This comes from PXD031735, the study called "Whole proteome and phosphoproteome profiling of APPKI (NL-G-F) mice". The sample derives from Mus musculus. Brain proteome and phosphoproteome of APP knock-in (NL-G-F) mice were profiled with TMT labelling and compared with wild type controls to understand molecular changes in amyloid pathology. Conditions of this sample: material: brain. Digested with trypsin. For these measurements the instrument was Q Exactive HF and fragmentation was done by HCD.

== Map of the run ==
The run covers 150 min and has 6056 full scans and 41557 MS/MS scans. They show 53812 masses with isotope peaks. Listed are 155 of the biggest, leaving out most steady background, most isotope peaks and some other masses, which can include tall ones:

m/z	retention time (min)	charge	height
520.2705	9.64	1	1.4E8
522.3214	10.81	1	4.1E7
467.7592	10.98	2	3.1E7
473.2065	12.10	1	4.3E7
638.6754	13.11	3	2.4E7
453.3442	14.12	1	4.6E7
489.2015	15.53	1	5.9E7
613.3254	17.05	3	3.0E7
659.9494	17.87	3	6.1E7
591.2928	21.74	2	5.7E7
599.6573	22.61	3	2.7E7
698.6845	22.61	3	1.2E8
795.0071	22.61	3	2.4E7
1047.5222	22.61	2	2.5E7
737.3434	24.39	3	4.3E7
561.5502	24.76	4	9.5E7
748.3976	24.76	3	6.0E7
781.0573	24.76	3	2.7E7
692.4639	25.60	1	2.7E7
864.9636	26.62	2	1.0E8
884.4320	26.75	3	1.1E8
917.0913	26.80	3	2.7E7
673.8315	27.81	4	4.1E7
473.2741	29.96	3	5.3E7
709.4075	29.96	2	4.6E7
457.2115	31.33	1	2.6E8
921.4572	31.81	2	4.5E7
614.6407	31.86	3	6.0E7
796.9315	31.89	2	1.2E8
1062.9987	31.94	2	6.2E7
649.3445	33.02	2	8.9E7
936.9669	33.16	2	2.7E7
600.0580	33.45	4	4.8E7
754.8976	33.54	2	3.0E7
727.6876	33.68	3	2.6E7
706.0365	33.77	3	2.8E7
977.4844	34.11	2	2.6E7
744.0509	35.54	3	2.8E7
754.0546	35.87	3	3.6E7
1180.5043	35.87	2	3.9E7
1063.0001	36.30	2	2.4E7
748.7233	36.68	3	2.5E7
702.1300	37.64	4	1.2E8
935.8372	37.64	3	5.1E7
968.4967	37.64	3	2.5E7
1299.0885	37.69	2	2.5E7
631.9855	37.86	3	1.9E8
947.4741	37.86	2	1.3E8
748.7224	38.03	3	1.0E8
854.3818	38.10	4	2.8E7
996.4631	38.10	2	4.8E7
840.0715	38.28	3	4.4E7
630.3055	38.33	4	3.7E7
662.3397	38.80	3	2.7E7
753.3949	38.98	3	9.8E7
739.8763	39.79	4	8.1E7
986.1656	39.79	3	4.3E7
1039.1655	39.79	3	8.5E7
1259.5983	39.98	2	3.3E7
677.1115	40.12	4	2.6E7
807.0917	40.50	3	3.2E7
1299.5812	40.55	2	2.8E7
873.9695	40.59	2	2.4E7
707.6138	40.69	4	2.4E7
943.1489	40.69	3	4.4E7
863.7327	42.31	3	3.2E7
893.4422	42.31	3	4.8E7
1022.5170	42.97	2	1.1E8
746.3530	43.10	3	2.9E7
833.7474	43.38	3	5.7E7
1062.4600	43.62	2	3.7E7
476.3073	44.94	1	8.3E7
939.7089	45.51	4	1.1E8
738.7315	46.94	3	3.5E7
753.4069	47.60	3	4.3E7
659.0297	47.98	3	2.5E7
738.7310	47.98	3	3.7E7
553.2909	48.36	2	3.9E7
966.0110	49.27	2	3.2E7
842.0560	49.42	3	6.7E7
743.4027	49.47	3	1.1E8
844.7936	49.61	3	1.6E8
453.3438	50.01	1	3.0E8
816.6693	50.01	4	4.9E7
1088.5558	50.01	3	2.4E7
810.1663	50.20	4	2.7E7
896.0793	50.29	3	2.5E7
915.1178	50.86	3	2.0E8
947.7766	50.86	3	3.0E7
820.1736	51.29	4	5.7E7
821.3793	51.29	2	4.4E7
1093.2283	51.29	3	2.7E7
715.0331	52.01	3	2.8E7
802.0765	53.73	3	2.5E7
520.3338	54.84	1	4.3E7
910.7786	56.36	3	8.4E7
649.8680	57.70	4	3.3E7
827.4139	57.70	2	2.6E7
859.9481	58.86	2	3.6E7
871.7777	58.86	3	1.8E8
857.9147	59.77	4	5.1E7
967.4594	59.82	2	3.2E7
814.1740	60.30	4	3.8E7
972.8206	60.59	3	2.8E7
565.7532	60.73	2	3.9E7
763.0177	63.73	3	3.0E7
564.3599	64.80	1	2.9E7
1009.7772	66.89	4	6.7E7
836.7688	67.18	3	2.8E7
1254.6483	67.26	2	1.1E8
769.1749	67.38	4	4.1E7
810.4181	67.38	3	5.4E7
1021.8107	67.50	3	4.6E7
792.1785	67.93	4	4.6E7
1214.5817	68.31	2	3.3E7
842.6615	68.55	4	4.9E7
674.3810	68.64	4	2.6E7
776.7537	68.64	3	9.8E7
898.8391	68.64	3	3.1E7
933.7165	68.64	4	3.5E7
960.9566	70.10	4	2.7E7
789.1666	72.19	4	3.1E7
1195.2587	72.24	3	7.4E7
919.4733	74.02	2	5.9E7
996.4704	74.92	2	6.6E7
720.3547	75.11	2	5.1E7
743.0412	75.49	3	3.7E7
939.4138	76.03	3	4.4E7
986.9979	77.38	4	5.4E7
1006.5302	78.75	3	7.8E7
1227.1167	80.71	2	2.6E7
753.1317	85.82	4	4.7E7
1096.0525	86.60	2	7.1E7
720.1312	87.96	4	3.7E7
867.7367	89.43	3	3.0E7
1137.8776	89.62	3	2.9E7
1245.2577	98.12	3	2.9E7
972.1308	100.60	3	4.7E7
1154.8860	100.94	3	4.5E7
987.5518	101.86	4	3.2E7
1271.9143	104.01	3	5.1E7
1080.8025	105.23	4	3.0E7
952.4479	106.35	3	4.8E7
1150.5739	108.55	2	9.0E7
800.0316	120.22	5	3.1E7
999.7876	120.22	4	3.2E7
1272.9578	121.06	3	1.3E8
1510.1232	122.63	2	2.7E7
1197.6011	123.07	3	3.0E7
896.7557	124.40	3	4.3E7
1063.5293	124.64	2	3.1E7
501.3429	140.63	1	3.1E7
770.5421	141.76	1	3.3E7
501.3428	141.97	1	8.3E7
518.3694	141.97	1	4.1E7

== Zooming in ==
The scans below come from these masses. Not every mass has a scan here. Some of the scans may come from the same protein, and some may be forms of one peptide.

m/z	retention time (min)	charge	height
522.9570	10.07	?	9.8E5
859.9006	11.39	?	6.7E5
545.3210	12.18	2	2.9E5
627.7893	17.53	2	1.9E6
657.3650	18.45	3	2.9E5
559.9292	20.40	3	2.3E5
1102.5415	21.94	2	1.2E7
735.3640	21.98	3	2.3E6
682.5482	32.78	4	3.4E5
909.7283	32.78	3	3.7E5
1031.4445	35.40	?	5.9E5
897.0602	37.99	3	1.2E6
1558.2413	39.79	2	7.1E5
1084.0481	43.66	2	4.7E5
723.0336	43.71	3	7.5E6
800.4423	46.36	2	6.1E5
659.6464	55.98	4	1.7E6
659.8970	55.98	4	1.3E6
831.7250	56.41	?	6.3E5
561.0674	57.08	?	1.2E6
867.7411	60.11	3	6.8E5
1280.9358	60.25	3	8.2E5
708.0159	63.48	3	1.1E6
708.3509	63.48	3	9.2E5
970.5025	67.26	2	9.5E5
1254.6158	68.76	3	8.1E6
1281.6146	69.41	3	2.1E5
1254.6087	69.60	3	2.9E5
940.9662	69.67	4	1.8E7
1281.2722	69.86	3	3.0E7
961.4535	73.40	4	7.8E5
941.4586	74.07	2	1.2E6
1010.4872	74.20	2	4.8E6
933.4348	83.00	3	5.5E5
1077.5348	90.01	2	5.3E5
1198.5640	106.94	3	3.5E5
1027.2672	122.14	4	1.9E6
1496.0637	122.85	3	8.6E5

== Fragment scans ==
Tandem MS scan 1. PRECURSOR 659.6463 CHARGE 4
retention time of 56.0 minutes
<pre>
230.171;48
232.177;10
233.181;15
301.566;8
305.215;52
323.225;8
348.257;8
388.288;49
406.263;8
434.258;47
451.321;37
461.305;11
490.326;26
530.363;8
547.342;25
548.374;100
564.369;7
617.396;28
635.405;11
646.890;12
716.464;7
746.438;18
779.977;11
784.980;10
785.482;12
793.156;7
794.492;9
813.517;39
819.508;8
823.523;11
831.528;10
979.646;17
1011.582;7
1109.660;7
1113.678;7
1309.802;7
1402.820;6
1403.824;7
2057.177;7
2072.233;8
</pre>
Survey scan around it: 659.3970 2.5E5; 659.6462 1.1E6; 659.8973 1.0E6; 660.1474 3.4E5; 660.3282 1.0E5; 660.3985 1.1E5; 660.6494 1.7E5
Hits:
#1 [TMTpro]-EIK[TMTpro]PSEK[TMTpro]PVS[Phospho]PK[TMTpro] - 95%
Source protein: Rho guanine nucleotide exchange factor 7 (Arhgef7, Q9ES28)
Fragment matches:
- 548.374: y2
- 305.215: whole tag
- 434.258: b1
- 813.517: y5-98
- 451.321: y1
- 617.396: y3-98
- 490.326: b3^2
- 547.342: b2
- 746.438: int K[TMTpro]PSE
- 979.646: b3
- 646.890: b6^2
- 779.977: y9-98^2
- 406.263: a1
- 530.363: y2-18
- 716.464: y4-98

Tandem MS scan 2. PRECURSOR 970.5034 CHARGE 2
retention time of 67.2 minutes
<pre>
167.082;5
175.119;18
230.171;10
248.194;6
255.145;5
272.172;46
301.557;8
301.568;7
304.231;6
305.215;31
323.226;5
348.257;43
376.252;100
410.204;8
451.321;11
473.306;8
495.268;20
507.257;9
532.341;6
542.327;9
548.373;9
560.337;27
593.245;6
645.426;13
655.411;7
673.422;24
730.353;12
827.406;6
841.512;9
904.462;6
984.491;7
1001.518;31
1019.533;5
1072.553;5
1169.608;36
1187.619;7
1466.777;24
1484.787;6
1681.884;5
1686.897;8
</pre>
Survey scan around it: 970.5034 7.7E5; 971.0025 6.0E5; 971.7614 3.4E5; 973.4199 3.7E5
Hits:
#1 [TMTpro]-APSLPAPPPSGAPGS[Phospho]PR - 99%
Source protein: Ankyrin repeat domain 34A (Ankrd34a, B2RW11)
Fragment matches:
- 376.252: b1
- 272.172: y2
- 348.257: a1
- 1169.608: y13-98
- 1001.518: y11-98
- 305.215: whole tag
- 560.337: b3
- 673.422: b4
- 1466.777: y16-98
- 495.268: y5-98
- 175.119: y1
- 645.426: a4
- 507.257: int PPPSGA
- 542.327: b3-18
- 841.512: b6
- 410.204: int PPSGA
- 473.306: b2
- 655.411: b4-18
- 532.341: a3
- 593.245: y5
- 904.462: y10-98
- 255.145: y2-17
- 1072.553: y12-98

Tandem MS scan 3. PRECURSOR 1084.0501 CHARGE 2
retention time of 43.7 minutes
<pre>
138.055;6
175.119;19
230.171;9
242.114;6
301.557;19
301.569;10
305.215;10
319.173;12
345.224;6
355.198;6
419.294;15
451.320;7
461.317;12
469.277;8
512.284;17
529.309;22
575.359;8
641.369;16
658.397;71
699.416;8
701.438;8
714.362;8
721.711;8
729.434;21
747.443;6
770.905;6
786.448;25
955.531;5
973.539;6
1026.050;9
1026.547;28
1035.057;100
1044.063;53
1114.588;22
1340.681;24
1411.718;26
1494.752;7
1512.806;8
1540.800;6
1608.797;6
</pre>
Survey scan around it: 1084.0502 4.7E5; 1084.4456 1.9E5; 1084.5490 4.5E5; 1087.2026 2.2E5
Hits:
#1 [TMTpro]-RNT[Phospho]APEAQESGLPSGLR - 99%
Source protein: Ankyrin repeat domain 34A (Ankrd34a, B2RW11)
Fragment matches:
- 1035.057: precursor-98^2
- 658.397: b3-98
- 1411.718: y14
- 786.448: y8
- 1340.681: y13
- 1114.588: y11
- 529.309: y5
- 729.434: b4-98
- 175.119: y1
- 512.284: y5-17
- 461.317: b1
- 305.215: whole tag
- 714.362: b11-98^2
- 699.416: y7
- 575.359: b2
- 1494.752: y15-98
- 770.905: b12-98^2
- 355.198: int SGLP
- 1540.800: b12-98
- 345.224: y3
- 1608.797: y16-98
- 242.114: int PSG
- 955.531: b6-98

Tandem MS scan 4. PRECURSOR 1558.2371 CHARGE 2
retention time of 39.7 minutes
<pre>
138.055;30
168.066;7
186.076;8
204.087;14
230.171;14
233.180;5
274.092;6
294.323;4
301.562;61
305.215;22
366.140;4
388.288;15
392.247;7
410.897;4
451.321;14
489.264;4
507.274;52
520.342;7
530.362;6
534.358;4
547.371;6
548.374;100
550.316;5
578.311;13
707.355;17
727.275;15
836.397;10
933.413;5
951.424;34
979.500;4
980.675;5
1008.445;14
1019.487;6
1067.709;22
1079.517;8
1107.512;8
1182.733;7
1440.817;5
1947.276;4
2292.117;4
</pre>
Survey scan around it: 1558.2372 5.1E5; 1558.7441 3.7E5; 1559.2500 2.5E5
Hits:
#1 [TMTpro]-SDAEEDGVT[Phospho]GSQDEEDSK[TMTpro]PK[TMTpro] - 45%
#2 [TMTpro]-SDAEEDGVTGS[Phospho]QDEEDSK[TMTpro]PK[TMTpro] - 45%
These differ only in where the modification sits.
Source protein: Calnexin (Canx, P35564)
Fragment matches (first sequence):
- 548.374: y2
- 507.274: b2
- 951.424: b6
- 1067.709: y4
- 305.215: whole tag
- 707.355: b4
- 451.321: y1
- 1008.445: b7
- 578.311: b3
- 836.397: b5
- 1107.512: b8
- 1079.517: a8
- 1182.733: y5
- 520.342: int SK[TMTpro]
- 392.247: b1
- 530.362: y2-18
- 980.675: y3
- 933.413: b6-18
- 1440.817: y7
- 550.316: a3
- 489.264: b2-18

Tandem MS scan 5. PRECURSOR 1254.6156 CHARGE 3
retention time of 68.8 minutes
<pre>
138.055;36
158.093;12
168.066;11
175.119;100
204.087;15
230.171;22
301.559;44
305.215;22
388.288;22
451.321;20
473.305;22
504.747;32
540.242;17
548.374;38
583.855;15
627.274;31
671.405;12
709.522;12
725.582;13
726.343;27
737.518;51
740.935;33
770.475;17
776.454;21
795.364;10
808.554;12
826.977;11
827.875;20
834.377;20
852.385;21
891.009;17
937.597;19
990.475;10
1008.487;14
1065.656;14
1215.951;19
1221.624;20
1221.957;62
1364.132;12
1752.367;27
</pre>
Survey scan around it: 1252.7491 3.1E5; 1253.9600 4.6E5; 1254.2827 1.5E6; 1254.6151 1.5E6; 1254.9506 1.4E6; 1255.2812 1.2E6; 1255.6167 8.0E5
Hits:
#1 [TMTpro]-K[TMTpro]AEGATLSNATGAVESTSQAGDRGS[Phospho]VSSYDR isolated at M+1 - 98%
Source protein: Protein kinase C and casein kinase substrate in neurons protein 1 (Pacsin1, Q61644)
Fragment matches:
- 175.119: y1
- 1221.957: precursor-98^3 iso1
- 737.518: b1
- 740.935: b9^2
- 504.747: y9-98^2
- 627.274: y5
- 726.343: y6
- 305.215: whole tag
- 776.454: b10^2
- 852.385: y8-98
- 1221.624: precursor-98^3
- 827.875: y16-98^2
- 937.597: b3
- 540.242: y4
- 891.009: b13^2
- 583.855: b6^2
- 1008.487: y9-98
- 1065.656: b5
- 158.093: y1-17
- 808.554: b2
- 709.522: a1
- 826.977: b11^2
- 795.364: y7-98

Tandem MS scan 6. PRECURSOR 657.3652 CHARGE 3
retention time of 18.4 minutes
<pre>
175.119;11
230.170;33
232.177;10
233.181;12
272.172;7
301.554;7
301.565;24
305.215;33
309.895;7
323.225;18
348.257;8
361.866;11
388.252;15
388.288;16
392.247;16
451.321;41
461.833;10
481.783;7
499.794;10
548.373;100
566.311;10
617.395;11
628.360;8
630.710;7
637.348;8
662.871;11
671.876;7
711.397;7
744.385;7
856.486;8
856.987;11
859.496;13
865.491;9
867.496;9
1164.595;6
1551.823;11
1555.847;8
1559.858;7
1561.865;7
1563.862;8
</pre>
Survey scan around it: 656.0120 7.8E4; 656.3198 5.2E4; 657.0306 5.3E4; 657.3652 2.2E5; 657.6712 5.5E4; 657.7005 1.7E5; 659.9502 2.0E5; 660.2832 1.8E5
Hits:
#1 [TMTpro]-SSSAGK[TMTpro]ES[Phospho]PK[TMTpro] - 99%
Source protein: Cyclin-dependent kinase 14 (Cdk14, O35495)
Fragment matches:
- 548.373: y2
- 451.321: y1
- 305.215: whole tag
- 392.247: b1
- 617.395: y3-98
- 662.871: b8-98^2
- 566.311: b3
- 628.360: b7^2
- 637.348: b4
- 711.397: b9-98^2

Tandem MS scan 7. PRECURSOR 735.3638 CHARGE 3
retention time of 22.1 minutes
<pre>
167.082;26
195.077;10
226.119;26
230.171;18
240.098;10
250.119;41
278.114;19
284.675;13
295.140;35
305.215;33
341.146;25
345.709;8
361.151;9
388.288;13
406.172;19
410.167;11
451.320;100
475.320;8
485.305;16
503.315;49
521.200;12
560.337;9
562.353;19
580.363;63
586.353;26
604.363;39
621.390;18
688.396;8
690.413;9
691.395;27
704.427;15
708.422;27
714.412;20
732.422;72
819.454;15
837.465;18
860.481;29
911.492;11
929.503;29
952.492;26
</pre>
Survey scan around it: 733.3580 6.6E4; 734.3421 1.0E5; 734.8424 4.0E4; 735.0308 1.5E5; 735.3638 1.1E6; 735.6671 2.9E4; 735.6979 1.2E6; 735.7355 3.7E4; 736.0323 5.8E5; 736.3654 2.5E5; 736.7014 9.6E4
Hits:
#1 [TMTpro]-PTTQQS[Phospho]PQDEQEK[TMTpro] - 99%
Source protein: Vacuolar protein sorting-associated protein 35 (Vps35, Q9EQH3)
Fragment matches:
- 451.320: y1
- 732.422: b4
- 580.363: y2
- 503.315: b2
- 604.363: b3
- 305.215: whole tag
- 929.503: b6-98
- 860.481: b5
- 691.395: y3-17
- 708.422: y3
- 952.492: y5
- 586.353: b3-18
- 226.119: int PQ
- 341.146: int PQD
- 714.412: b4-18
- 562.353: y2-18
- 837.465: y4
- 485.305: b2-18
- 704.427: a4
- 819.454: y4-18
- 690.413: y3-18
- 475.320: a2
- 345.709: y3-18^2

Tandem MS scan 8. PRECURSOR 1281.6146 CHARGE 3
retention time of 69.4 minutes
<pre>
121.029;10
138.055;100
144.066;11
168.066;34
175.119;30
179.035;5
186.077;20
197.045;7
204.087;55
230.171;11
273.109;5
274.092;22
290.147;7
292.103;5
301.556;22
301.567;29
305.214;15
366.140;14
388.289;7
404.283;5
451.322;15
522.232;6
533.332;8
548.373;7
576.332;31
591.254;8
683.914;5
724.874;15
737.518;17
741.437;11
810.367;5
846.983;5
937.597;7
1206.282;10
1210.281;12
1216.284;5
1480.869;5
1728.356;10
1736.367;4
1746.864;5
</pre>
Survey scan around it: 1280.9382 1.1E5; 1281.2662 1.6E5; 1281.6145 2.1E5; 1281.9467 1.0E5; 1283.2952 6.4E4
Hits:
#1 [TMTpro]-K[TMTpro]AEGATLSNATGAVESTSQAGDRGSVS[Phospho]S[Phospho]YDR isolated at M+2 - 15%
#2 [TMTpro]-K[TMTpro]AEGATLSNAT[Phospho]GAVESTSQAGDRGSVSS[Phospho]YDR isolated at M+2 - 10%
#3 [TMTpro]-K[TMTpro]AEGATLSNATGAVES[Phospho]TSQAGDRGSVSS[Phospho]YDR isolated at M+2 - 10%
#4 [TMTpro]-K[TMTpro]AEGATLSNATGAVESTS[Phospho]QAGDRGSVSS[Phospho]YDR isolated at M+2 - 10%
These differ only in where the modification sits.
Source protein: Protein kinase C and casein kinase substrate in neurons protein 1 (Pacsin1, Q61644), if the peptide is right
Fragment matches (first sequence):
- 175.119: y1
- 737.518: b1
- 305.214: whole tag
- 533.332: b5^2
- 290.147: y2
- 937.597: b3
- 522.232: y4-98
- 846.983: b12-17^2
- 683.914: b8^2
- 1480.869: b9

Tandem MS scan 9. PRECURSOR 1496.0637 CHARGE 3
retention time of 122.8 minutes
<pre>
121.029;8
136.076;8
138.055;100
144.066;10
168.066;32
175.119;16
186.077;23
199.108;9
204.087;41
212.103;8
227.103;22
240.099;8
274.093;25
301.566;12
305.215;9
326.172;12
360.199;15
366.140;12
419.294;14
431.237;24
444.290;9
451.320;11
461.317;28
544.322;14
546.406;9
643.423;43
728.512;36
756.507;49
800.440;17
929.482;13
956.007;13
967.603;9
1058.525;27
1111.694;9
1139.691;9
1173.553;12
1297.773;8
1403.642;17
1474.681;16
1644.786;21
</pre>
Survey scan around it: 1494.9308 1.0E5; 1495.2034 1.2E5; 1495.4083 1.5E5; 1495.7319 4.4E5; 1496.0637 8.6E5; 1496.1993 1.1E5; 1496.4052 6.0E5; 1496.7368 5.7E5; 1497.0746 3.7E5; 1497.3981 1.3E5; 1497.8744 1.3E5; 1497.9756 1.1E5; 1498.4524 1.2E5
Hits:
#1 [TMTpro]-RLS[Phospho]LPNTAWGSQSPEVASYGGGAAVGLATEDEEQQLAANR isolated at M+1 - 75%
#2 [TMTpro]-RLSLPNTAWGSQS[Phospho]PEVASYGGGAAVGLATEDEEQQLAANR isolated at M+1 - 10%
These differ only in where the modification sits.
Source protein: Protein MTSS 2 (Mtss2, Q6P9S0)
Fragment matches (first sequence):
- 756.507: b4-98
- 643.423: b3-98
- 461.317: b1
- 1058.525: y9
- 431.237: y4
- 227.103: int PE
- 1644.786: y15
- 800.440: y7
- 1403.642: y12
- 1474.681: y13
- 175.119: y1
- 360.199: y3
- 544.322: y5
- 956.007: b15-98^2
- 929.482: y8
- 1173.553: y10
- 326.172: int PEV
- 305.215: whole tag
- 1139.691: b8-98
- 546.406: a2
- 967.603: b6-98
- 199.108: int PE-28
- 212.103: int PN
- 136.076: Y immonium

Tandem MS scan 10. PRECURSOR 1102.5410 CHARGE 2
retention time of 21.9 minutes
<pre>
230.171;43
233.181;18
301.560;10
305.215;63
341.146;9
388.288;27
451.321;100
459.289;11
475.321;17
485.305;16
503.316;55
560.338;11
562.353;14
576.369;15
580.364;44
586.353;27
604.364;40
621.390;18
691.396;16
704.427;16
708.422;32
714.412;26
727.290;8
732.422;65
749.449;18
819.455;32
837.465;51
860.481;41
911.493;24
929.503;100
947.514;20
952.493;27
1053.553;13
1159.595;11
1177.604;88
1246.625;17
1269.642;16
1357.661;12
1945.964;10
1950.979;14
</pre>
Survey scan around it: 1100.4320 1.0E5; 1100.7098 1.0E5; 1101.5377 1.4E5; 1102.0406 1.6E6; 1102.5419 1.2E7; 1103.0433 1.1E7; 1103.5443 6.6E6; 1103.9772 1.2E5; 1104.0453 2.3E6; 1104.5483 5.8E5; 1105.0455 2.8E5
Same neutral mass as scan 7, in a different charge state and at about the same time. Recurring here: scan 7's b3, b4, b5, y1, y2, y3, y4 and y5.
Hits:
#1 [TMTpro]-PTTQQS[Phospho]PQDEQEK[TMTpro] - 99%
Source protein: Vacuolar protein sorting-associated protein 35 (Vps35, Q9EQH3)
Fragment matches:
- 451.321: y1
- 929.503: b6-98
- 1177.604: y7
- 732.422: b4
- 305.215: whole tag
- 503.316: b2
- 837.465: y4
- 580.364: y2
- 860.481: b5
- 604.364: b3
- 819.455: y4-18
- 708.422: y3
- 952.493: y5
- 586.353: b3-18
- 714.412: b4-18
- 475.321: a2
- 1246.625: y8-98
- 1269.642: b9-98
- 691.396: y3-17
- 704.427: a4
- 485.305: b2-18
- 576.369: a3
- 562.353: y2-18
- 1053.553: precursor-98^2
- 1159.595: y7-18
- 341.146: int PQD
- 727.290: int PQDEQE

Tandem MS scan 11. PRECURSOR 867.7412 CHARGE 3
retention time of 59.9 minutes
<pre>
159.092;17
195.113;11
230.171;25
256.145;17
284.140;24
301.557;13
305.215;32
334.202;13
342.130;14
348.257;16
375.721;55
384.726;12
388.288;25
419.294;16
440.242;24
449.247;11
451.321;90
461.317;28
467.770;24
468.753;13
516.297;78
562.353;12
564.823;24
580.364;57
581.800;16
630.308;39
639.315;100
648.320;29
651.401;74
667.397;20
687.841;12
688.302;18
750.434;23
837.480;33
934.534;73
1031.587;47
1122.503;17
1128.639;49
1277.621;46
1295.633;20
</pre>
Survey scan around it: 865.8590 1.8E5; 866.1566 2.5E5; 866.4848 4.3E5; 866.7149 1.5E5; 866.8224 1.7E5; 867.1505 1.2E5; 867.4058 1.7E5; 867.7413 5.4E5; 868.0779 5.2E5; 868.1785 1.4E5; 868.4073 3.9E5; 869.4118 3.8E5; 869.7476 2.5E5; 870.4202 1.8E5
Hits:
#1 [TMTpro]-RHS[Phospho]T[Phospho]EGPEDPPPWAEK[TMTpro] - 99%
Source protein: Ankyrin repeat domain 34A (Ankrd34a, B2RW11)
Fragment matches:
- 451.321: y1
- 516.297: y6^2
- 651.401: y3
- 934.534: y5
- 580.364: y2
- 1128.639: y7
- 1031.587: y6
- 837.480: y4
- 305.215: whole tag
- 461.317: b1
- 564.823: y7^2
- 284.140: int PW
- 467.770: y5^2
- 667.397: b3-98
- 688.302: b9-98^2
- 256.145: int PW-28
- 159.092: W immonium
- 342.130: int PED
- 334.202: b3-98^2
- 562.353: y2-18
- 195.113: int PP

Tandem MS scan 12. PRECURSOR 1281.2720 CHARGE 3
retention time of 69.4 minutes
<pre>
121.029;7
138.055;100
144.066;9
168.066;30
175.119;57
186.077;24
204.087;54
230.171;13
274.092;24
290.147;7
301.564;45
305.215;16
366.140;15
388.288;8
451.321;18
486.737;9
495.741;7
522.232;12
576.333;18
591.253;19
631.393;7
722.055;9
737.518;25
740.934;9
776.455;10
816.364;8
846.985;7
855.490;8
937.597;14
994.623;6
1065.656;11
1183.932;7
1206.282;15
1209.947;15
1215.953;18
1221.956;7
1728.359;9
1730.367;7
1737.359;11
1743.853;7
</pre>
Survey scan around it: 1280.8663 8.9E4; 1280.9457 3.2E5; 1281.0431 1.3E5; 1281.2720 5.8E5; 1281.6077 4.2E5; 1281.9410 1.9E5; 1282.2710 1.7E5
Hits:
#1 [TMTpro]-K[TMTpro]AEGATLSNATGAVESTSQAGDRGSVS[Phospho]S[Phospho]YDR isolated at M+1 - 20%
#2 [TMTpro]-K[TMTpro]AEGATLSNATGAVES[Phospho]TSQAGDRGSVSS[Phospho]YDR isolated at M+1 - 15%
#3 [TMTpro]-K[TMTpro]AEGATLSNATGAVESTS[Phospho]QAGDRGSVSS[Phospho]YDR isolated at M+1 - 15%
#4 [TMTpro]-K[TMTpro]AEGATLSNATGAVESTSQAGDRGS[Phospho]VSS[Phospho]YDR isolated at M+1 - 10%
These differ only in where the modification sits.
Source protein: Protein kinase C and casein kinase substrate in neurons protein 1 (Pacsin1, Q61644), if the peptide is right
Fragment matches (first sequence):
- 175.119: y1
- 737.518: b1
- 305.215: whole tag
- 937.597: b3
- 522.232: y4-98
- 1065.656: b5
- 776.455: b10^2
- 740.934: b9^2
- 855.490: b12^2
- 631.393: b7-18^2
- 290.147: y2
- 994.623: b4

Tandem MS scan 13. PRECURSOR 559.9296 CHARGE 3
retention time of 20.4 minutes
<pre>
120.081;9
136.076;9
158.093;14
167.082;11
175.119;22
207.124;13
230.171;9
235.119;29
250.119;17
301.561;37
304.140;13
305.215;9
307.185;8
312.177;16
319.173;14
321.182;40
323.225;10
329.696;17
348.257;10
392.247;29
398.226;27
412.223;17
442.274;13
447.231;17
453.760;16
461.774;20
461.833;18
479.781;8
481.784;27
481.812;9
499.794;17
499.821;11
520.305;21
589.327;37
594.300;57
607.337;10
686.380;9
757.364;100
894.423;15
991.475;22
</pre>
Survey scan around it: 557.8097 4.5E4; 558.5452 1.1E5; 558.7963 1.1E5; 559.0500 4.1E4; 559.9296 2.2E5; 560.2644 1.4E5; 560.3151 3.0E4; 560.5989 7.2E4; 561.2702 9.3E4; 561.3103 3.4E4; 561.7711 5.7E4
Hits:
#1 [TMTpro]-SQS[Phospho]PHYFQSGR - 99%
Source protein: G patch domain-containing protein 8 (Gpatch8, A2A6A1)
Fragment matches:
- 757.364: y6
- 594.300: y5
- 589.327: b3-98
- 392.247: b1
- 235.119: int PH
- 991.475: y8
- 175.119: y1
- 520.305: b2
- 412.223: b5-98^2
- 447.231: y4
- 894.423: y7
- 319.173: y3
- 158.093: y1-17
- 207.124: int PH-28
- 120.081: F immonium
- 136.076: Y immonium
- 305.215: whole tag
- 686.380: b4-98

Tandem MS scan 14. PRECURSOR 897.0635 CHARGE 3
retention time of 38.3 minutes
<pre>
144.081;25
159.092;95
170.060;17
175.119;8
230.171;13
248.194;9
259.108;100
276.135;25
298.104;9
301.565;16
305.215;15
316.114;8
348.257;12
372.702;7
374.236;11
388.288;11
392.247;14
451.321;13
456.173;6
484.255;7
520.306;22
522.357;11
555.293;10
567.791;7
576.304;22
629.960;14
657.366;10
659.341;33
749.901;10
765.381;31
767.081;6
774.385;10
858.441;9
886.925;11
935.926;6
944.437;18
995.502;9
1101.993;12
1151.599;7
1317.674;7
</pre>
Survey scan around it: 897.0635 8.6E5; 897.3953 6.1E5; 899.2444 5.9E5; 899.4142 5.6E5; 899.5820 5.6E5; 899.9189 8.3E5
Hits:
#1 [TMTpro]-SQHSNHRPS[Phospho]PDQDDEEGIWA - 99%
Source protein: ERC protein 2 (Erc2, Q6PH08)
Fragment matches:
- 159.092: W immonium
- 659.341: b9-98^2
- 765.381: b11-98^2
- 276.135: y2
- 576.304: b7^2
- 520.306: b2
- 944.437: b14-98^2
- 305.215: whole tag
- 392.247: b1
- 1101.993: b17-98^2
- 886.925: b13-98^2
- 657.366: b3
- 298.104: int EEG-18
- 858.441: b5
- 995.502: b6
- 316.114: int EEG
- 567.791: b7-17^2
- 1317.674: b9-98
- 1151.599: b7
- 372.702: b4^2
- 456.173: int PDQD

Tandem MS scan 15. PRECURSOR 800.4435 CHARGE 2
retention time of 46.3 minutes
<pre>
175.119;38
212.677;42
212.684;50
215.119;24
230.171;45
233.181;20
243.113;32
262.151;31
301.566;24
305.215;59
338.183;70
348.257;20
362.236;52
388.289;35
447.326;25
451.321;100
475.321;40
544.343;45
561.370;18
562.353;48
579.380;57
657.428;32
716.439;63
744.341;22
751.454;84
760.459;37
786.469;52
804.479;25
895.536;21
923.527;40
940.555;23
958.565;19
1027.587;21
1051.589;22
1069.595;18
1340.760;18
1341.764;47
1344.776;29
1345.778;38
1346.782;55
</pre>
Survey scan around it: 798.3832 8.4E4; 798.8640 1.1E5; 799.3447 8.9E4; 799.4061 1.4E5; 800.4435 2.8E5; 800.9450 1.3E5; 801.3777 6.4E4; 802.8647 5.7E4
Hits:
#1 [TMTpro]-GLS[Phospho]LEHQK[TMTpro] - 99%
Source protein: Protein MTSS 2 (Mtss2, Q6P9S0)
Fragment matches:
- 451.321: y1
- 751.454: precursor-98^2
- 716.439: y3
- 305.215: whole tag
- 579.380: y2
- 362.236: b1
- 786.469: b5-98
- 562.353: y2-17
- 544.343: b3-98
- 923.527: b6-98
- 475.321: b2
- 657.428: b4-98
- 447.326: a2
- 940.555: y5-18
- 1051.589: b7-98
- 1027.587: y6-98
- 958.565: y5
- 561.370: y2-18

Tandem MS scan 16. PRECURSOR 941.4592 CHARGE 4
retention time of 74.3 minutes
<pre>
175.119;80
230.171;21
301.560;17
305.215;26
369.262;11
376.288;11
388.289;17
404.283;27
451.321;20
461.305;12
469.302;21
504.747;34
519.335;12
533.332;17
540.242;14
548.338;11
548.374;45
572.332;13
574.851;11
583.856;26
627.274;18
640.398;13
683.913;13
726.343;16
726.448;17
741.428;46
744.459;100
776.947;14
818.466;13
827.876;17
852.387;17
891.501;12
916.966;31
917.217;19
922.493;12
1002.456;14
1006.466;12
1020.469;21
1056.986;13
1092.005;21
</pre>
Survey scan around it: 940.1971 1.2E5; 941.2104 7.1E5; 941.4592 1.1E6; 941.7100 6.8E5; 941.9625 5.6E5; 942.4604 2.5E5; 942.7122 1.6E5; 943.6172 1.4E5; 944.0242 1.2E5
Hits:
#1 [TMTpro]-K[TMTpro]AEGATLSNATGAVESTSQAGDRGS[Phospho]VSSYDR isolated at M+2 - 50%
#2 [TMTpro]-K[TMTpro]AEGATLSN[Deamidated]AT[Phospho]GAVESTSQAGDRGSVSSYDR isolated at M+1 - 35%
Source protein: Protein kinase C and casein kinase substrate in neurons protein 1 (Pacsin1, Q61644)
Fragment matches (first sequence):
- 175.119: y1
- 504.747: y9-98^2
- 583.856: b6^2
- 305.215: whole tag
- 1092.005: y22-98^2
- 469.302: b3^2
- 627.274: y5
- 827.876: y16-98^2
- 533.332: b5^2
- 852.387: y8-98
- 726.343: y6
- 540.242: y4
- 640.398: b7^2
- 683.913: b8^2
- 818.466: b11-17^2
- 574.851: b6-18^2
- 369.262: b1^2

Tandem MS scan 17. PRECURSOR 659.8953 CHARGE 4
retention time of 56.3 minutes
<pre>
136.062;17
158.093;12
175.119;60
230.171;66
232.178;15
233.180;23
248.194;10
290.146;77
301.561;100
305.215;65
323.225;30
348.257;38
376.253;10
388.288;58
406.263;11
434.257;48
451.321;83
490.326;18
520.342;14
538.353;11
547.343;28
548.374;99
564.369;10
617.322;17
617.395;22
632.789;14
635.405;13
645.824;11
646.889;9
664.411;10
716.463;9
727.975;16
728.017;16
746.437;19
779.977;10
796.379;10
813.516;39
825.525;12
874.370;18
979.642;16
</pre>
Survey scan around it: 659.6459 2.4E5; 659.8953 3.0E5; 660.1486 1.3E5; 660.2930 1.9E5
Hits:
#1 [TMTpro]-EIK[TMTpro]PSEK[TMTpro]PVS[Phospho]PK[TMTpro] isolated at M+1 - 85%
Source protein: Rho guanine nucleotide exchange factor 7 (Arhgef7, Q9ES28)
Fragment matches:
- 548.374: y2
- 451.321: y1
- 305.215: whole tag
- 434.257: b1
- 813.516: y5-98
- 547.343: b2
- 617.395: y3-98
- 746.437: int K[TMTpro]PSE
- 490.326: b3^2
- 979.642: b3
- 406.263: a1
- 779.977: y9-98^2
- 716.463: y4-98
- 646.889: b6^2

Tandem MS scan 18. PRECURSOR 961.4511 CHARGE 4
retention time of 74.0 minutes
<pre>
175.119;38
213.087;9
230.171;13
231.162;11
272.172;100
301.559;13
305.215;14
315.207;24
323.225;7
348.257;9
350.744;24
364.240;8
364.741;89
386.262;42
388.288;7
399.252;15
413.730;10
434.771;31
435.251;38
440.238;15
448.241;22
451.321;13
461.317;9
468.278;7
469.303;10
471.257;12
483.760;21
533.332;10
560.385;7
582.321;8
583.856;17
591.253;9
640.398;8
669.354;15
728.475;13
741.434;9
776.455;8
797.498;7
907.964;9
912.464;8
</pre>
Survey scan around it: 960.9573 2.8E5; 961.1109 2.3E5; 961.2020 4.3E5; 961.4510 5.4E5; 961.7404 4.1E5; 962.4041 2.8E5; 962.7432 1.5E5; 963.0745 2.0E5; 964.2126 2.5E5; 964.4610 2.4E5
Hits: no confident match

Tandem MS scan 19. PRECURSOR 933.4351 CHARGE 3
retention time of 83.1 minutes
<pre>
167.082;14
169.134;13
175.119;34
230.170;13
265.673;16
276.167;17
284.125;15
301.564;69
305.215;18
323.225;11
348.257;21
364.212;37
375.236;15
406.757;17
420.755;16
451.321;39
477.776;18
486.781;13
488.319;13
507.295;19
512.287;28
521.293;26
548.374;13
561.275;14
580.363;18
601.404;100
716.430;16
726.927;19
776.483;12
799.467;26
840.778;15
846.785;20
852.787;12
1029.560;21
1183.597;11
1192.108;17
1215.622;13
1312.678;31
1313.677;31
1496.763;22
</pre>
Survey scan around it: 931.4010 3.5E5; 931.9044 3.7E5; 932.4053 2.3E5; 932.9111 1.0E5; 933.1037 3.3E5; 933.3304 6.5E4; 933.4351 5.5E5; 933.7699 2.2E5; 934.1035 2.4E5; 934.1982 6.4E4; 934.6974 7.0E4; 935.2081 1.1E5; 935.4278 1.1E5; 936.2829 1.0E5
Hits: unassigned

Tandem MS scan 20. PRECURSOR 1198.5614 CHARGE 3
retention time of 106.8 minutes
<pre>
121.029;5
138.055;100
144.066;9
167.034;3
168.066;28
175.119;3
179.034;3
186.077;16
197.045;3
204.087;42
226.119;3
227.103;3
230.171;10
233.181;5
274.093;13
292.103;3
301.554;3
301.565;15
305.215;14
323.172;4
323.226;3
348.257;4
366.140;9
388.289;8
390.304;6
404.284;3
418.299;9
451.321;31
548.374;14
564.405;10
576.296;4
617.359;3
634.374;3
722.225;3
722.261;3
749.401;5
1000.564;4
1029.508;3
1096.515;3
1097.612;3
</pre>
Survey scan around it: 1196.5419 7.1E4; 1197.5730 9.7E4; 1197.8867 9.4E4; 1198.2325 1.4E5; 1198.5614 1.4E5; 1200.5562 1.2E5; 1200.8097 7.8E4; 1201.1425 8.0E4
Hits:
#1 [TMTpro]-SS[Phospho]DAPFGHQFSEEAAGPLS[Phospho]DPPPEEPK[TMTpro] isolated at M+2 - 20%
#2 [TMTpro]-SSDAPFGHQFS[Phospho]EEAAGPLS[Phospho]DPPPEEPK[TMTpro] isolated at M+2 - 15%
#3 [TMTpro]-S[Phospho]SDAPFGHQFSEEAAGPLS[Phospho]DPPPEEPK[TMTpro] isolated at M+2 - 10%
#4 [TMTpro]-SS[Phospho]DAPFGHQFS[Phospho]EEAAGPLSDPPPEEPK[TMTpro] isolated at M+2 - 5%
These differ only in where the modification sits.
Source protein: G patch domain-containing protein 8 (Gpatch8, A2A6A1), if the peptide is right
Fragment matches (first sequence):
- 451.321: y1
- 305.215: whole tag
- 548.374: y2
- 1000.564: y6
- 576.296: b3-98
- 1097.612: y7

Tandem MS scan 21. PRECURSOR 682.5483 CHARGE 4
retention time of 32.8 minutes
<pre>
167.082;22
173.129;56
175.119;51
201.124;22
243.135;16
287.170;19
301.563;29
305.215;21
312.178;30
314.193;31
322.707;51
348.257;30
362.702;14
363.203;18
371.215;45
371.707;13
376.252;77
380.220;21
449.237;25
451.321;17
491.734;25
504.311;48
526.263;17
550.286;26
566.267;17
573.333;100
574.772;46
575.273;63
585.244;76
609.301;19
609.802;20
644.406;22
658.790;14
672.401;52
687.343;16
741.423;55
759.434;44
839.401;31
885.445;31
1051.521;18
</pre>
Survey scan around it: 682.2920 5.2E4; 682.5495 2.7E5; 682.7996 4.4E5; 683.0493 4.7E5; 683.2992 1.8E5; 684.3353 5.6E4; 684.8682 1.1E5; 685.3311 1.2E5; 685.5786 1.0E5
Hits:
#1 [TMTpro]-AQS[Phospho]VSLEGSAPS[Phospho]PS[Phospho]PTHTHHR - 85%
#2 [TMTpro]-AQS[Phospho]VSLEGS[Phospho]APSPS[Phospho]PTHTHHR - 10%
These differ only in where the modification sits.
Source protein: RAS guanyl-releasing protein 2 (Rasgrp2, Q9QUG9)
Fragment matches (first sequence):
- 573.333: b3-98
- 376.252: b1
- 173.129: int SL-28
- 672.401: b4-98
- 175.119: y1
- 504.311: b2
- 759.434: b5-98
- 885.445: y7
- 839.401: b5-18
- 312.178: y2
- 348.257: a1
- 550.286: y4
- 449.237: y3
- 201.124: int SL
- 305.215: whole tag
- 1051.521: y9-98
- 526.263: y9-98^2
- 243.135: int LE
- 687.343: y5

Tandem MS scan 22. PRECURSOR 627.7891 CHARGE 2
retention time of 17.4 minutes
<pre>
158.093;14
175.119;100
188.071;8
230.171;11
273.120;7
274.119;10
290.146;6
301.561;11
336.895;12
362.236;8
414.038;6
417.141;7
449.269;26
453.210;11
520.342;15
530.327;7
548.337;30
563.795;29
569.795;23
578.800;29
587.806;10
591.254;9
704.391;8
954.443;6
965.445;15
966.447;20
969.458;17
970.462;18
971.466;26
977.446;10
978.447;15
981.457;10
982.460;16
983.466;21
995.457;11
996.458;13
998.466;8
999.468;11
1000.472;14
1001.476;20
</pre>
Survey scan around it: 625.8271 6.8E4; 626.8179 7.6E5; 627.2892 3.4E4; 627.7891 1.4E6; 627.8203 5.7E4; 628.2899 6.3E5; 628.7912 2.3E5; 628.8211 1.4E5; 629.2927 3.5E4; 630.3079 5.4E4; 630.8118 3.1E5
Hits:
#1 [TMTpro]-GSVSS[Phospho]YDR - 65%
#2 [TMTpro]-GSVS[Phospho]SYDR - 35%
These differ only in where the modification sits.
Source protein: Protein kinase C and casein kinase substrate in neurons protein 1 (Pacsin1, Q61644)
Fragment matches (first sequence):
- 175.119: y1
- 548.337: b3
- 578.800: precursor-98^2
- 449.269: b2
- 520.342: a3
- 158.093: y1-17
- 453.210: y3
- 362.236: b1
- 704.391: b5-98
- 273.120: y2-17
- 530.327: b3-18
- 290.146: y2

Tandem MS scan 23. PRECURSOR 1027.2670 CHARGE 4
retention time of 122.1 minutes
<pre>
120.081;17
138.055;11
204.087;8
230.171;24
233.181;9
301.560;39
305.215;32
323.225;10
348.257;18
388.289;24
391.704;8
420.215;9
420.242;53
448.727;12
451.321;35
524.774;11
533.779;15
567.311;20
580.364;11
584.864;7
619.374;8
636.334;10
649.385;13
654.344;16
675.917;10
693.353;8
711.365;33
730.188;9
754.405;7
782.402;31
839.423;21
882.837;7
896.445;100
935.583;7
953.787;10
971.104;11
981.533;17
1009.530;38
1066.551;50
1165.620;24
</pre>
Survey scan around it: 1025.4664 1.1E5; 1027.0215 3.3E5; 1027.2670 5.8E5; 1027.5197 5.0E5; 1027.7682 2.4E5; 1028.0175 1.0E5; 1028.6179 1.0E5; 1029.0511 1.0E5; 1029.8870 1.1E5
Hits: no peptide assigned

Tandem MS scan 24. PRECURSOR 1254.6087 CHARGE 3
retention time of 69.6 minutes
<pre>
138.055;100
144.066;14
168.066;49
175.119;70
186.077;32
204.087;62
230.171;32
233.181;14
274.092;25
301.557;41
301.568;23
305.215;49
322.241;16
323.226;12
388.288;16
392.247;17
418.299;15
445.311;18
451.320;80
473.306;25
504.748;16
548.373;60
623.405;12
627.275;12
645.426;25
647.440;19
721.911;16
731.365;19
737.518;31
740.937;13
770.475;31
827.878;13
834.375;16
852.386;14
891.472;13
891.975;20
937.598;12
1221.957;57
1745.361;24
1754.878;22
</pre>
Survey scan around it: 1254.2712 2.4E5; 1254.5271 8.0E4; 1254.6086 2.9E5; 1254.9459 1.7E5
Hits:
#1 [TMTpro]-K[TMTpro]AEGATLSNATGAVESTSQAGDRGS[Phospho]VSSYDR isolated at M+1 - 80%
Source protein: Protein kinase C and casein kinase substrate in neurons protein 1 (Pacsin1, Q61644), if the peptide is right
Fragment matches:
- 175.119: y1
- 305.215: whole tag
- 737.518: b1
- 504.748: y9-98^2
- 852.386: y8-98
- 740.937: b9^2
- 827.878: y16-98^2
- 937.598: b3
- 627.275: y5

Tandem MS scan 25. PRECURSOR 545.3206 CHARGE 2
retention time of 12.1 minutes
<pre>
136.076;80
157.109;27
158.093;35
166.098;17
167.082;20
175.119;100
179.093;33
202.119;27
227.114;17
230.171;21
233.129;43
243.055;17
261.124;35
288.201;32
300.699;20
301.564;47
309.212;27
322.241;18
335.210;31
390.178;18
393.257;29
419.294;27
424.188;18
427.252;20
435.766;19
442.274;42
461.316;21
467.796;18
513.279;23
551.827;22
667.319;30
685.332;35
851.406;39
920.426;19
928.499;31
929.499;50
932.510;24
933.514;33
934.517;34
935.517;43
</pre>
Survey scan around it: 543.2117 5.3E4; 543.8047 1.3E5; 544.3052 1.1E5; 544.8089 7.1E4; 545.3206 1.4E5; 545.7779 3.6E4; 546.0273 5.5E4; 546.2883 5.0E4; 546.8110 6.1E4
Hits:
#1 [TMTpro]-HLSSVSR - 30%
Source protein: Cytochrome b-c1 complex subunit 1, mitochondrial (Uqcrc1, Q9CZ13), if the peptide is right
Fragment matches:
- 175.119: y1
- 442.274: b1
- 158.093: y1-17
- 157.109: y1-18

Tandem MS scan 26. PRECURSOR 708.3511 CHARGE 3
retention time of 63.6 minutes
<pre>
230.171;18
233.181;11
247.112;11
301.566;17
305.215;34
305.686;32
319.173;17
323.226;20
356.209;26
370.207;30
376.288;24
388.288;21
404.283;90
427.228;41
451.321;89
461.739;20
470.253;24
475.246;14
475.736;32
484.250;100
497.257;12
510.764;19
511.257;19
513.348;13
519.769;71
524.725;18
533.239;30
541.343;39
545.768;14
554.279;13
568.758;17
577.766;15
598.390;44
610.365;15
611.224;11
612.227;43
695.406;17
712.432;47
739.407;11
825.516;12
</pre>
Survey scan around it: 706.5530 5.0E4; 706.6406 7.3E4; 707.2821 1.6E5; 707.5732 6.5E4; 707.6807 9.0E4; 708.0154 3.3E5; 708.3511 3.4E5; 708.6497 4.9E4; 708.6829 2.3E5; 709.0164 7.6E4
Hits:
#1 [+304.2071]-VHS[+79.9663]ENNAC[+58.0055]INFK[+304.2071] isolated at M+1 - 90%
Source protein: Cyclin-dependent kinase 14 (Cdk14, O35495)
Fragment matches:
- 484.250: b6-98^2
- 404.283: b1
- 451.321: y1
- 519.769: b7-98^2
- 712.432: y3
- 598.390: y2
- 427.228: b5-98^2
- 541.343: b2
- 305.215: whole tag
- 305.686: b3-98^2
- 370.207: b4-98^2
- 533.239: b6^2
- 376.288: a1
- 524.725: b6-17^2
- 568.758: b7^2
- 695.406: y3-17
- 610.365: b3-98
- 513.348: a2
- 825.516: y4
- 739.407: b4-98

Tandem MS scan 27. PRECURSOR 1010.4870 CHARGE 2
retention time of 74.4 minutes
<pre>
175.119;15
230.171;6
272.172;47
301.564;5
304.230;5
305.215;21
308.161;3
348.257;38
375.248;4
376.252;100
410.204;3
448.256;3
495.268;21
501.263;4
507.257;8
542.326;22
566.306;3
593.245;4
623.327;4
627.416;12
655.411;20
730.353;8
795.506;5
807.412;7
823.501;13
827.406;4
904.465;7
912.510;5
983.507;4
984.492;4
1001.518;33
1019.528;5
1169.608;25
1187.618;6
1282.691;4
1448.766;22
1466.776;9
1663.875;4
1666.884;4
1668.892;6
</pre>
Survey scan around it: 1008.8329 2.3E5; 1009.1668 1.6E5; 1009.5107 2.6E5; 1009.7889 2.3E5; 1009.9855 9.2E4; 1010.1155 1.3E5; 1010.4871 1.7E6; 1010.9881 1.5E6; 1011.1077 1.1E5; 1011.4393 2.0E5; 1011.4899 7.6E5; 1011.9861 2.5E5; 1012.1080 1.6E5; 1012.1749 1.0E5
Compared with scan 2, this peptide measures about 79.97 Da heavier. The peaks in common include scan 2's b1, y1, y2 and y5.
Hits:
#1 [TMTpro]-APS[Phospho]LPAPPPSGAPGS[Phospho]PR - 99%
Source protein: Ankyrin repeat domain 34A (Ankrd34a, B2RW11)
Fragment matches:
- 376.252: b1
- 272.172: y2
- 348.257: a1
- 1001.518: y11-98
- 1169.608: y13-98
- 542.326: b3-98
- 495.268: y5-98
- 305.215: whole tag
- 655.411: b4-98
- 175.119: y1
- 823.501: b6-98
- 507.257: int PPPSGA
- 807.412: y9-98
- 904.465: y10-98
- 623.327: y7-98
- 501.263: y11-98^2
- 1282.691: y14-98
- 593.245: y5
- 566.306: y6-98
- 410.204: int PPSGA

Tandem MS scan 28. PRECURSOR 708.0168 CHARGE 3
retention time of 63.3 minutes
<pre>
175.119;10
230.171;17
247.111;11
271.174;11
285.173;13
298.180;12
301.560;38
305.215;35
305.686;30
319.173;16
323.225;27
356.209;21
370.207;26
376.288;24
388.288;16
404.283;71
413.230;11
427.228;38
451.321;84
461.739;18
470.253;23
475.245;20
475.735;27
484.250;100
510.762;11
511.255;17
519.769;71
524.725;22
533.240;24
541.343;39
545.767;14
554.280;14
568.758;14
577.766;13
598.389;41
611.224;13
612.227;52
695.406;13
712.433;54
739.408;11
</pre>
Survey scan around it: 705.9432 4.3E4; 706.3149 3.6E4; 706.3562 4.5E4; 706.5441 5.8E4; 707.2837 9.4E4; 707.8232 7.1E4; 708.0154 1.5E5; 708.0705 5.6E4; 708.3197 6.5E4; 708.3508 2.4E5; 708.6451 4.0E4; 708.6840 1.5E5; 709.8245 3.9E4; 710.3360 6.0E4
Hits:
#1 [+304.2071]-VHS[+79.9663]ENNAC[+58.0055]INFK[+304.2071] - 90%
Source protein: Cyclin-dependent kinase 14 (Cdk14, O35495)
Fragment matches:
- 484.250: b6-98^2
- 451.321: y1
- 519.769: b7-98^2
- 404.283: b1
- 712.433: y3
- 598.389: y2
- 541.343: b2
- 427.228: b5-98^2
- 305.215: whole tag
- 305.686: b3-98^2
- 370.207: b4-98^2
- 533.240: b6^2
- 376.288: a1
- 524.725: b6-17^2
- 568.758: b7^2
- 695.406: y3-17
- 271.174: b2^2
- 739.408: b4-98

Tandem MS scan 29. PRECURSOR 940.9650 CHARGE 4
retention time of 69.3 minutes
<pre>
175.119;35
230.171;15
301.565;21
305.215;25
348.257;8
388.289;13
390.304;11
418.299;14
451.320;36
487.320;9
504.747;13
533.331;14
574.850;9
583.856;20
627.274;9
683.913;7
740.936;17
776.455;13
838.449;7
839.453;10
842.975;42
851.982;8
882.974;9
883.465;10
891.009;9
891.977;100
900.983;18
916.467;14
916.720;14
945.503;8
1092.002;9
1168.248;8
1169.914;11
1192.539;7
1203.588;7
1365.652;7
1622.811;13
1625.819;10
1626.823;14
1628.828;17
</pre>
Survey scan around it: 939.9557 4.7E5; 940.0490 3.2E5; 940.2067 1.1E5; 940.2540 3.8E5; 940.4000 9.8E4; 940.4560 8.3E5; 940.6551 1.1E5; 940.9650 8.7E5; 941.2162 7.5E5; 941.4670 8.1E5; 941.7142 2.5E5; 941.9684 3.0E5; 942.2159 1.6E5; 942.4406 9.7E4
Hits:
#1 [TMTpro]-K[TMTpro]AEGATLSNATGAVESTSQAGDRGS[Phospho]VSSYDR - 70%
Source protein: Protein kinase C and casein kinase substrate in neurons protein 1 (Pacsin1, Q61644), if the peptide is right
Fragment matches:
- 175.119: y1
- 305.215: whole tag
- 583.856: b6^2
- 740.936: b9^2
- 916.720: precursor-98^4 iso1
- 916.467: precursor-98^4
- 533.331: b5^2
- 504.747: y9-98^2
- 776.455: b10^2
- 891.009: b13^2
- 627.274: y5
- 1092.002: y22-98^2
- 574.850: b6-18^2
- 683.913: b8^2
- 1192.539: y24-98^2

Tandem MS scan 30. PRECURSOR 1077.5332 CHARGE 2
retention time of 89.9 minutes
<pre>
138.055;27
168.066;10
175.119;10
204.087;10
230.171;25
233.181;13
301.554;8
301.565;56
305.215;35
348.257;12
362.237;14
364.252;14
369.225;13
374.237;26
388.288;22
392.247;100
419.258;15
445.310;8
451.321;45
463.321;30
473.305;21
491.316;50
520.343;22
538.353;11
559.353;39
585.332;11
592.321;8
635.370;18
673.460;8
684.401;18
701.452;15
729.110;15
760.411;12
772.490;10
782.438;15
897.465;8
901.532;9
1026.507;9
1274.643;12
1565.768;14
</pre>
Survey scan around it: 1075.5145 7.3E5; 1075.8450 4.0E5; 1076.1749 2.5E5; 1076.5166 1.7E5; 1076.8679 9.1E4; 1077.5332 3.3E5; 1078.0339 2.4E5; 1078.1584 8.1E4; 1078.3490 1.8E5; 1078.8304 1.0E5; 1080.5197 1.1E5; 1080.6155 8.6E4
Hits:
#1 [TMTpro]-SVPLAEEEDFDS[Phospho]K[TMTpro] - 99%
Source protein: Tau-tubulin kinase 1 (Ttbk1, Q6PCN3)
Fragment matches:
- 392.247: b1
- 491.316: b2
- 451.321: y1
- 305.215: whole tag
- 463.321: a2
- 520.343: y2-98
- 473.305: b2-18
- 635.370: y3-98
- 701.452: b4
- 782.438: y4-98
- 1565.768: y11-98
- 364.252: a1
- 1274.643: b9
- 772.490: b5
- 901.532: b6
- 1026.507: y6-98
- 673.460: a4
- 897.465: y5-98

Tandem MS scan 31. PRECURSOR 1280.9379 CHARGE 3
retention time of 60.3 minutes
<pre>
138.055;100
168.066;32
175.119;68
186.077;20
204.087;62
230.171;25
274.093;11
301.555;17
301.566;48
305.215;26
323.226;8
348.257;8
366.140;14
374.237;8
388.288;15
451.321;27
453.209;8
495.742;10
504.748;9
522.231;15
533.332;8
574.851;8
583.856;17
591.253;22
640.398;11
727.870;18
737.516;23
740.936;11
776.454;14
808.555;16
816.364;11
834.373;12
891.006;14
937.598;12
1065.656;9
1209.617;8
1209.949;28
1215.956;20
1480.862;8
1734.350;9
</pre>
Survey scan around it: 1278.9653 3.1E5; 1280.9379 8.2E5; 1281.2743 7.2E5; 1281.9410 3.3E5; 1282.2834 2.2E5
Hits:
#1 [TMTpro]-K[TMTpro]AEGATLSNATGAVES[Phospho]TSQAGDRGSVSS[Phospho]YDR - 25%
#2 [TMTpro]-K[TMTpro]AEGATLSNATGAVESTS[Phospho]QAGDRGSVSS[Phospho]YDR - 25%
#3 [TMTpro]-K[TMTpro]AEGATLSNATGAVEST[Phospho]SQAGDRGSVSS[Phospho]YDR - 15%
These differ only in where the modification sits.
Source protein: Protein kinase C and casein kinase substrate in neurons protein 1 (Pacsin1, Q61644), if the peptide is right
Fragment matches (first sequence):
- 175.119: y1
- 305.215: whole tag
- 737.516: b1
- 583.856: b6^2
- 808.555: b2
- 522.231: y4-98
- 891.006: b13^2
- 776.454: b10^2
- 937.598: b3
- 740.936: b9^2
- 640.398: b7^2
- 1065.656: b5
- 504.748: y9-98^2
- 533.332: b5^2
- 453.209: y3
- 574.851: b6-18^2
- 1480.862: b9

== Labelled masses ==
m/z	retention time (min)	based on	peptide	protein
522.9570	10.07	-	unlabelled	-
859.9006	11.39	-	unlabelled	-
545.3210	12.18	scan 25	[TMTpro]-HLSSVSR (only a guess)	Uqcrc1, if the peptide is right
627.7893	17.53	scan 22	[TMTpro]-GSVSS[Phospho]YDR (site uncertain)	Pacsin1
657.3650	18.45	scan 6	[TMTpro]-SSSAGK[TMTpro]ES[Phospho]PK[TMTpro]	Cdk14
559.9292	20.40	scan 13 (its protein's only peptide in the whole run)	[TMTpro]-SQS[Phospho]PHYFQSGR	Gpatch8 (rests on one peptide)
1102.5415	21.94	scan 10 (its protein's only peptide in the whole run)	[TMTpro]-PTTQQS[Phospho]PQDEQEK[TMTpro]	Vps35 (rests on one peptide)
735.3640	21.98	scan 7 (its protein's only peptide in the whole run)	[TMTpro]-PTTQQS[Phospho]PQDEQEK[TMTpro]	Vps35 (rests on one peptide)
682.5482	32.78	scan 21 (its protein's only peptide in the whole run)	[TMTpro]-AQS[Phospho]VSLEGSAPS[Phospho]PS[Phospho]PTHTHHR (site uncertain)	Rasgrp2 (rests on one peptide)
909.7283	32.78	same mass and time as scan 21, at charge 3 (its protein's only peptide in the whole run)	[TMTpro]-AQS[Phospho]VSLEGSAPS[Phospho]PS[Phospho]PTHTHHR (site uncertain)	Rasgrp2 (rests on one peptide)
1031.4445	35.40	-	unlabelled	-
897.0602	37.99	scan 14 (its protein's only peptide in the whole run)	[TMTpro]-SQHSNHRPS[Phospho]PDQDDEEGIWA	Erc2 (rests on one peptide)
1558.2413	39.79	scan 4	[TMTpro]-SDAEEDGVT[Phospho]GSQDEEDSK[TMTpro]PK[TMTpro] (site uncertain)	Canx
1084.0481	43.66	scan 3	[TMTpro]-RNT[Phospho]APEAQESGLPSGLR	Ankrd34a
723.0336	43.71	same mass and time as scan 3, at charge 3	[TMTpro]-RNT[Phospho]APEAQESGLPSGLR	Ankrd34a
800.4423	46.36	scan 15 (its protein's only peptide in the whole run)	[TMTpro]-GLS[Phospho]LEHQK[TMTpro]	Mtss2 (rests on one peptide)
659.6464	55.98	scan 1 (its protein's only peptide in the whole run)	[TMTpro]-EIK[TMTpro]PSEK[TMTpro]PVS[Phospho]PK[TMTpro]	Arhgef7 (rests on one peptide)
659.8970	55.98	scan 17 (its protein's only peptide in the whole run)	[TMTpro]-EIK[TMTpro]PSEK[TMTpro]PVS[Phospho]PK[TMTpro] isolated at M+1	Arhgef7 (rests on one peptide)
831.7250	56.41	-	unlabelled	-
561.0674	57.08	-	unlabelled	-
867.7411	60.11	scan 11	[TMTpro]-RHS[Phospho]T[Phospho]EGPEDPPPWAEK[TMTpro]	Ankrd34a
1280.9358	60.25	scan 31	[TMTpro]-K[TMTpro]AEGATLSNATGAVES[Phospho]TSQAGDRGSVSS[Phospho]YDR (only a guess)	Pacsin1, if the peptide is right
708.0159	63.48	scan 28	[+304.2071]-VHS[+79.9663]ENNAC[+58.0055]INFK[+304.2071]	Cdk14
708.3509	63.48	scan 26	[+304.2071]-VHS[+79.9663]ENNAC[+58.0055]INFK[+304.2071] isolated at M+1	Cdk14
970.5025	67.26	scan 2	[TMTpro]-APSLPAPPPSGAPGS[Phospho]PR	Ankrd34a
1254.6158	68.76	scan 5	[TMTpro]-K[TMTpro]AEGATLSNATGAVESTSQAGDRGS[Phospho]VSSYDR isolated at M+1	Pacsin1
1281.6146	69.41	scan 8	[TMTpro]-K[TMTpro]AEGATLSNATGAVESTSQAGDRGSVS[Phospho]S[Phospho]YDR isolated at M+2 (only a guess)	Pacsin1, if the peptide is right
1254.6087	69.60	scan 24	[TMTpro]-K[TMTpro]AEGATLSNATGAVESTSQAGDRGS[Phospho]VSSYDR isolated at M+1 (uncertain)	Pacsin1, if the peptide is right
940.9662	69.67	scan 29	[TMTpro]-K[TMTpro]AEGATLSNATGAVESTSQAGDRGS[Phospho]VSSYDR (uncertain)	Pacsin1, if the peptide is right
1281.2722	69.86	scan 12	[TMTpro]-K[TMTpro]AEGATLSNATGAVESTSQAGDRGSVS[Phospho]S[Phospho]YDR isolated at M+1 (only a guess)	Pacsin1, if the peptide is right
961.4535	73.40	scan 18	unlabelled	-
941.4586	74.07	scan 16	[TMTpro]-K[TMTpro]AEGATLSNATGAVESTSQAGDRGS[Phospho]VSSYDR isolated at M+2 (modification uncertain)	Pacsin1
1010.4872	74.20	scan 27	[TMTpro]-APS[Phospho]LPAPPPSGAPGS[Phospho]PR	Ankrd34a
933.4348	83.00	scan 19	unlabelled	-
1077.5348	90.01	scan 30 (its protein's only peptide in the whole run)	[TMTpro]-SVPLAEEEDFDS[Phospho]K[TMTpro]	Ttbk1 (rests on one peptide)
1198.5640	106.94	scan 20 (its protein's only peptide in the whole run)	[TMTpro]-SS[Phospho]DAPFGHQFSEEAAGPLS[Phospho]DPPPEEPK[TMTpro] isolated at M+2 (only a guess)	Gpatch8, if the peptide is right (rests on one peptide)
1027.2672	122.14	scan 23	unlabelled	-
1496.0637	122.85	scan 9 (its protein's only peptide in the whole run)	[TMTpro]-RLS[Phospho]LPNTAWGSQSPEVASYGGGAAVGLATEDEEQQLAANR isolated at M+1 (site uncertain)	Mtss2 (rests on one peptide)

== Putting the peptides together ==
- Scans 2, 3, 11 and 27: 3 peptides of Ankyrin repeat domain 34A (Ankrd34a, B2RW11). These scans cover residues 288-303, 313-329 and 446-462 of its 495 residues.
- Scans 5, 16 and 22: 2 peptides of Protein kinase C and casein kinase substrate in neurons protein 1 (Pacsin1, Q61644). These scans cover residues 319-349 of its 441 residues. Scans 8, 12, 24, 29 and 31 may belong here too.
- Scans 6, 26 and 28: 2 peptides of Cyclin-dependent kinase 14 (Cdk14, O35495). These scans cover residues 93-114 of its 469 residues.
- Scans 9 and 15: 2 peptides of Protein MTSS 2 (Mtss2, Q6P9S0). These scans cover residues 417-424 and 600-639 of its 715 residues.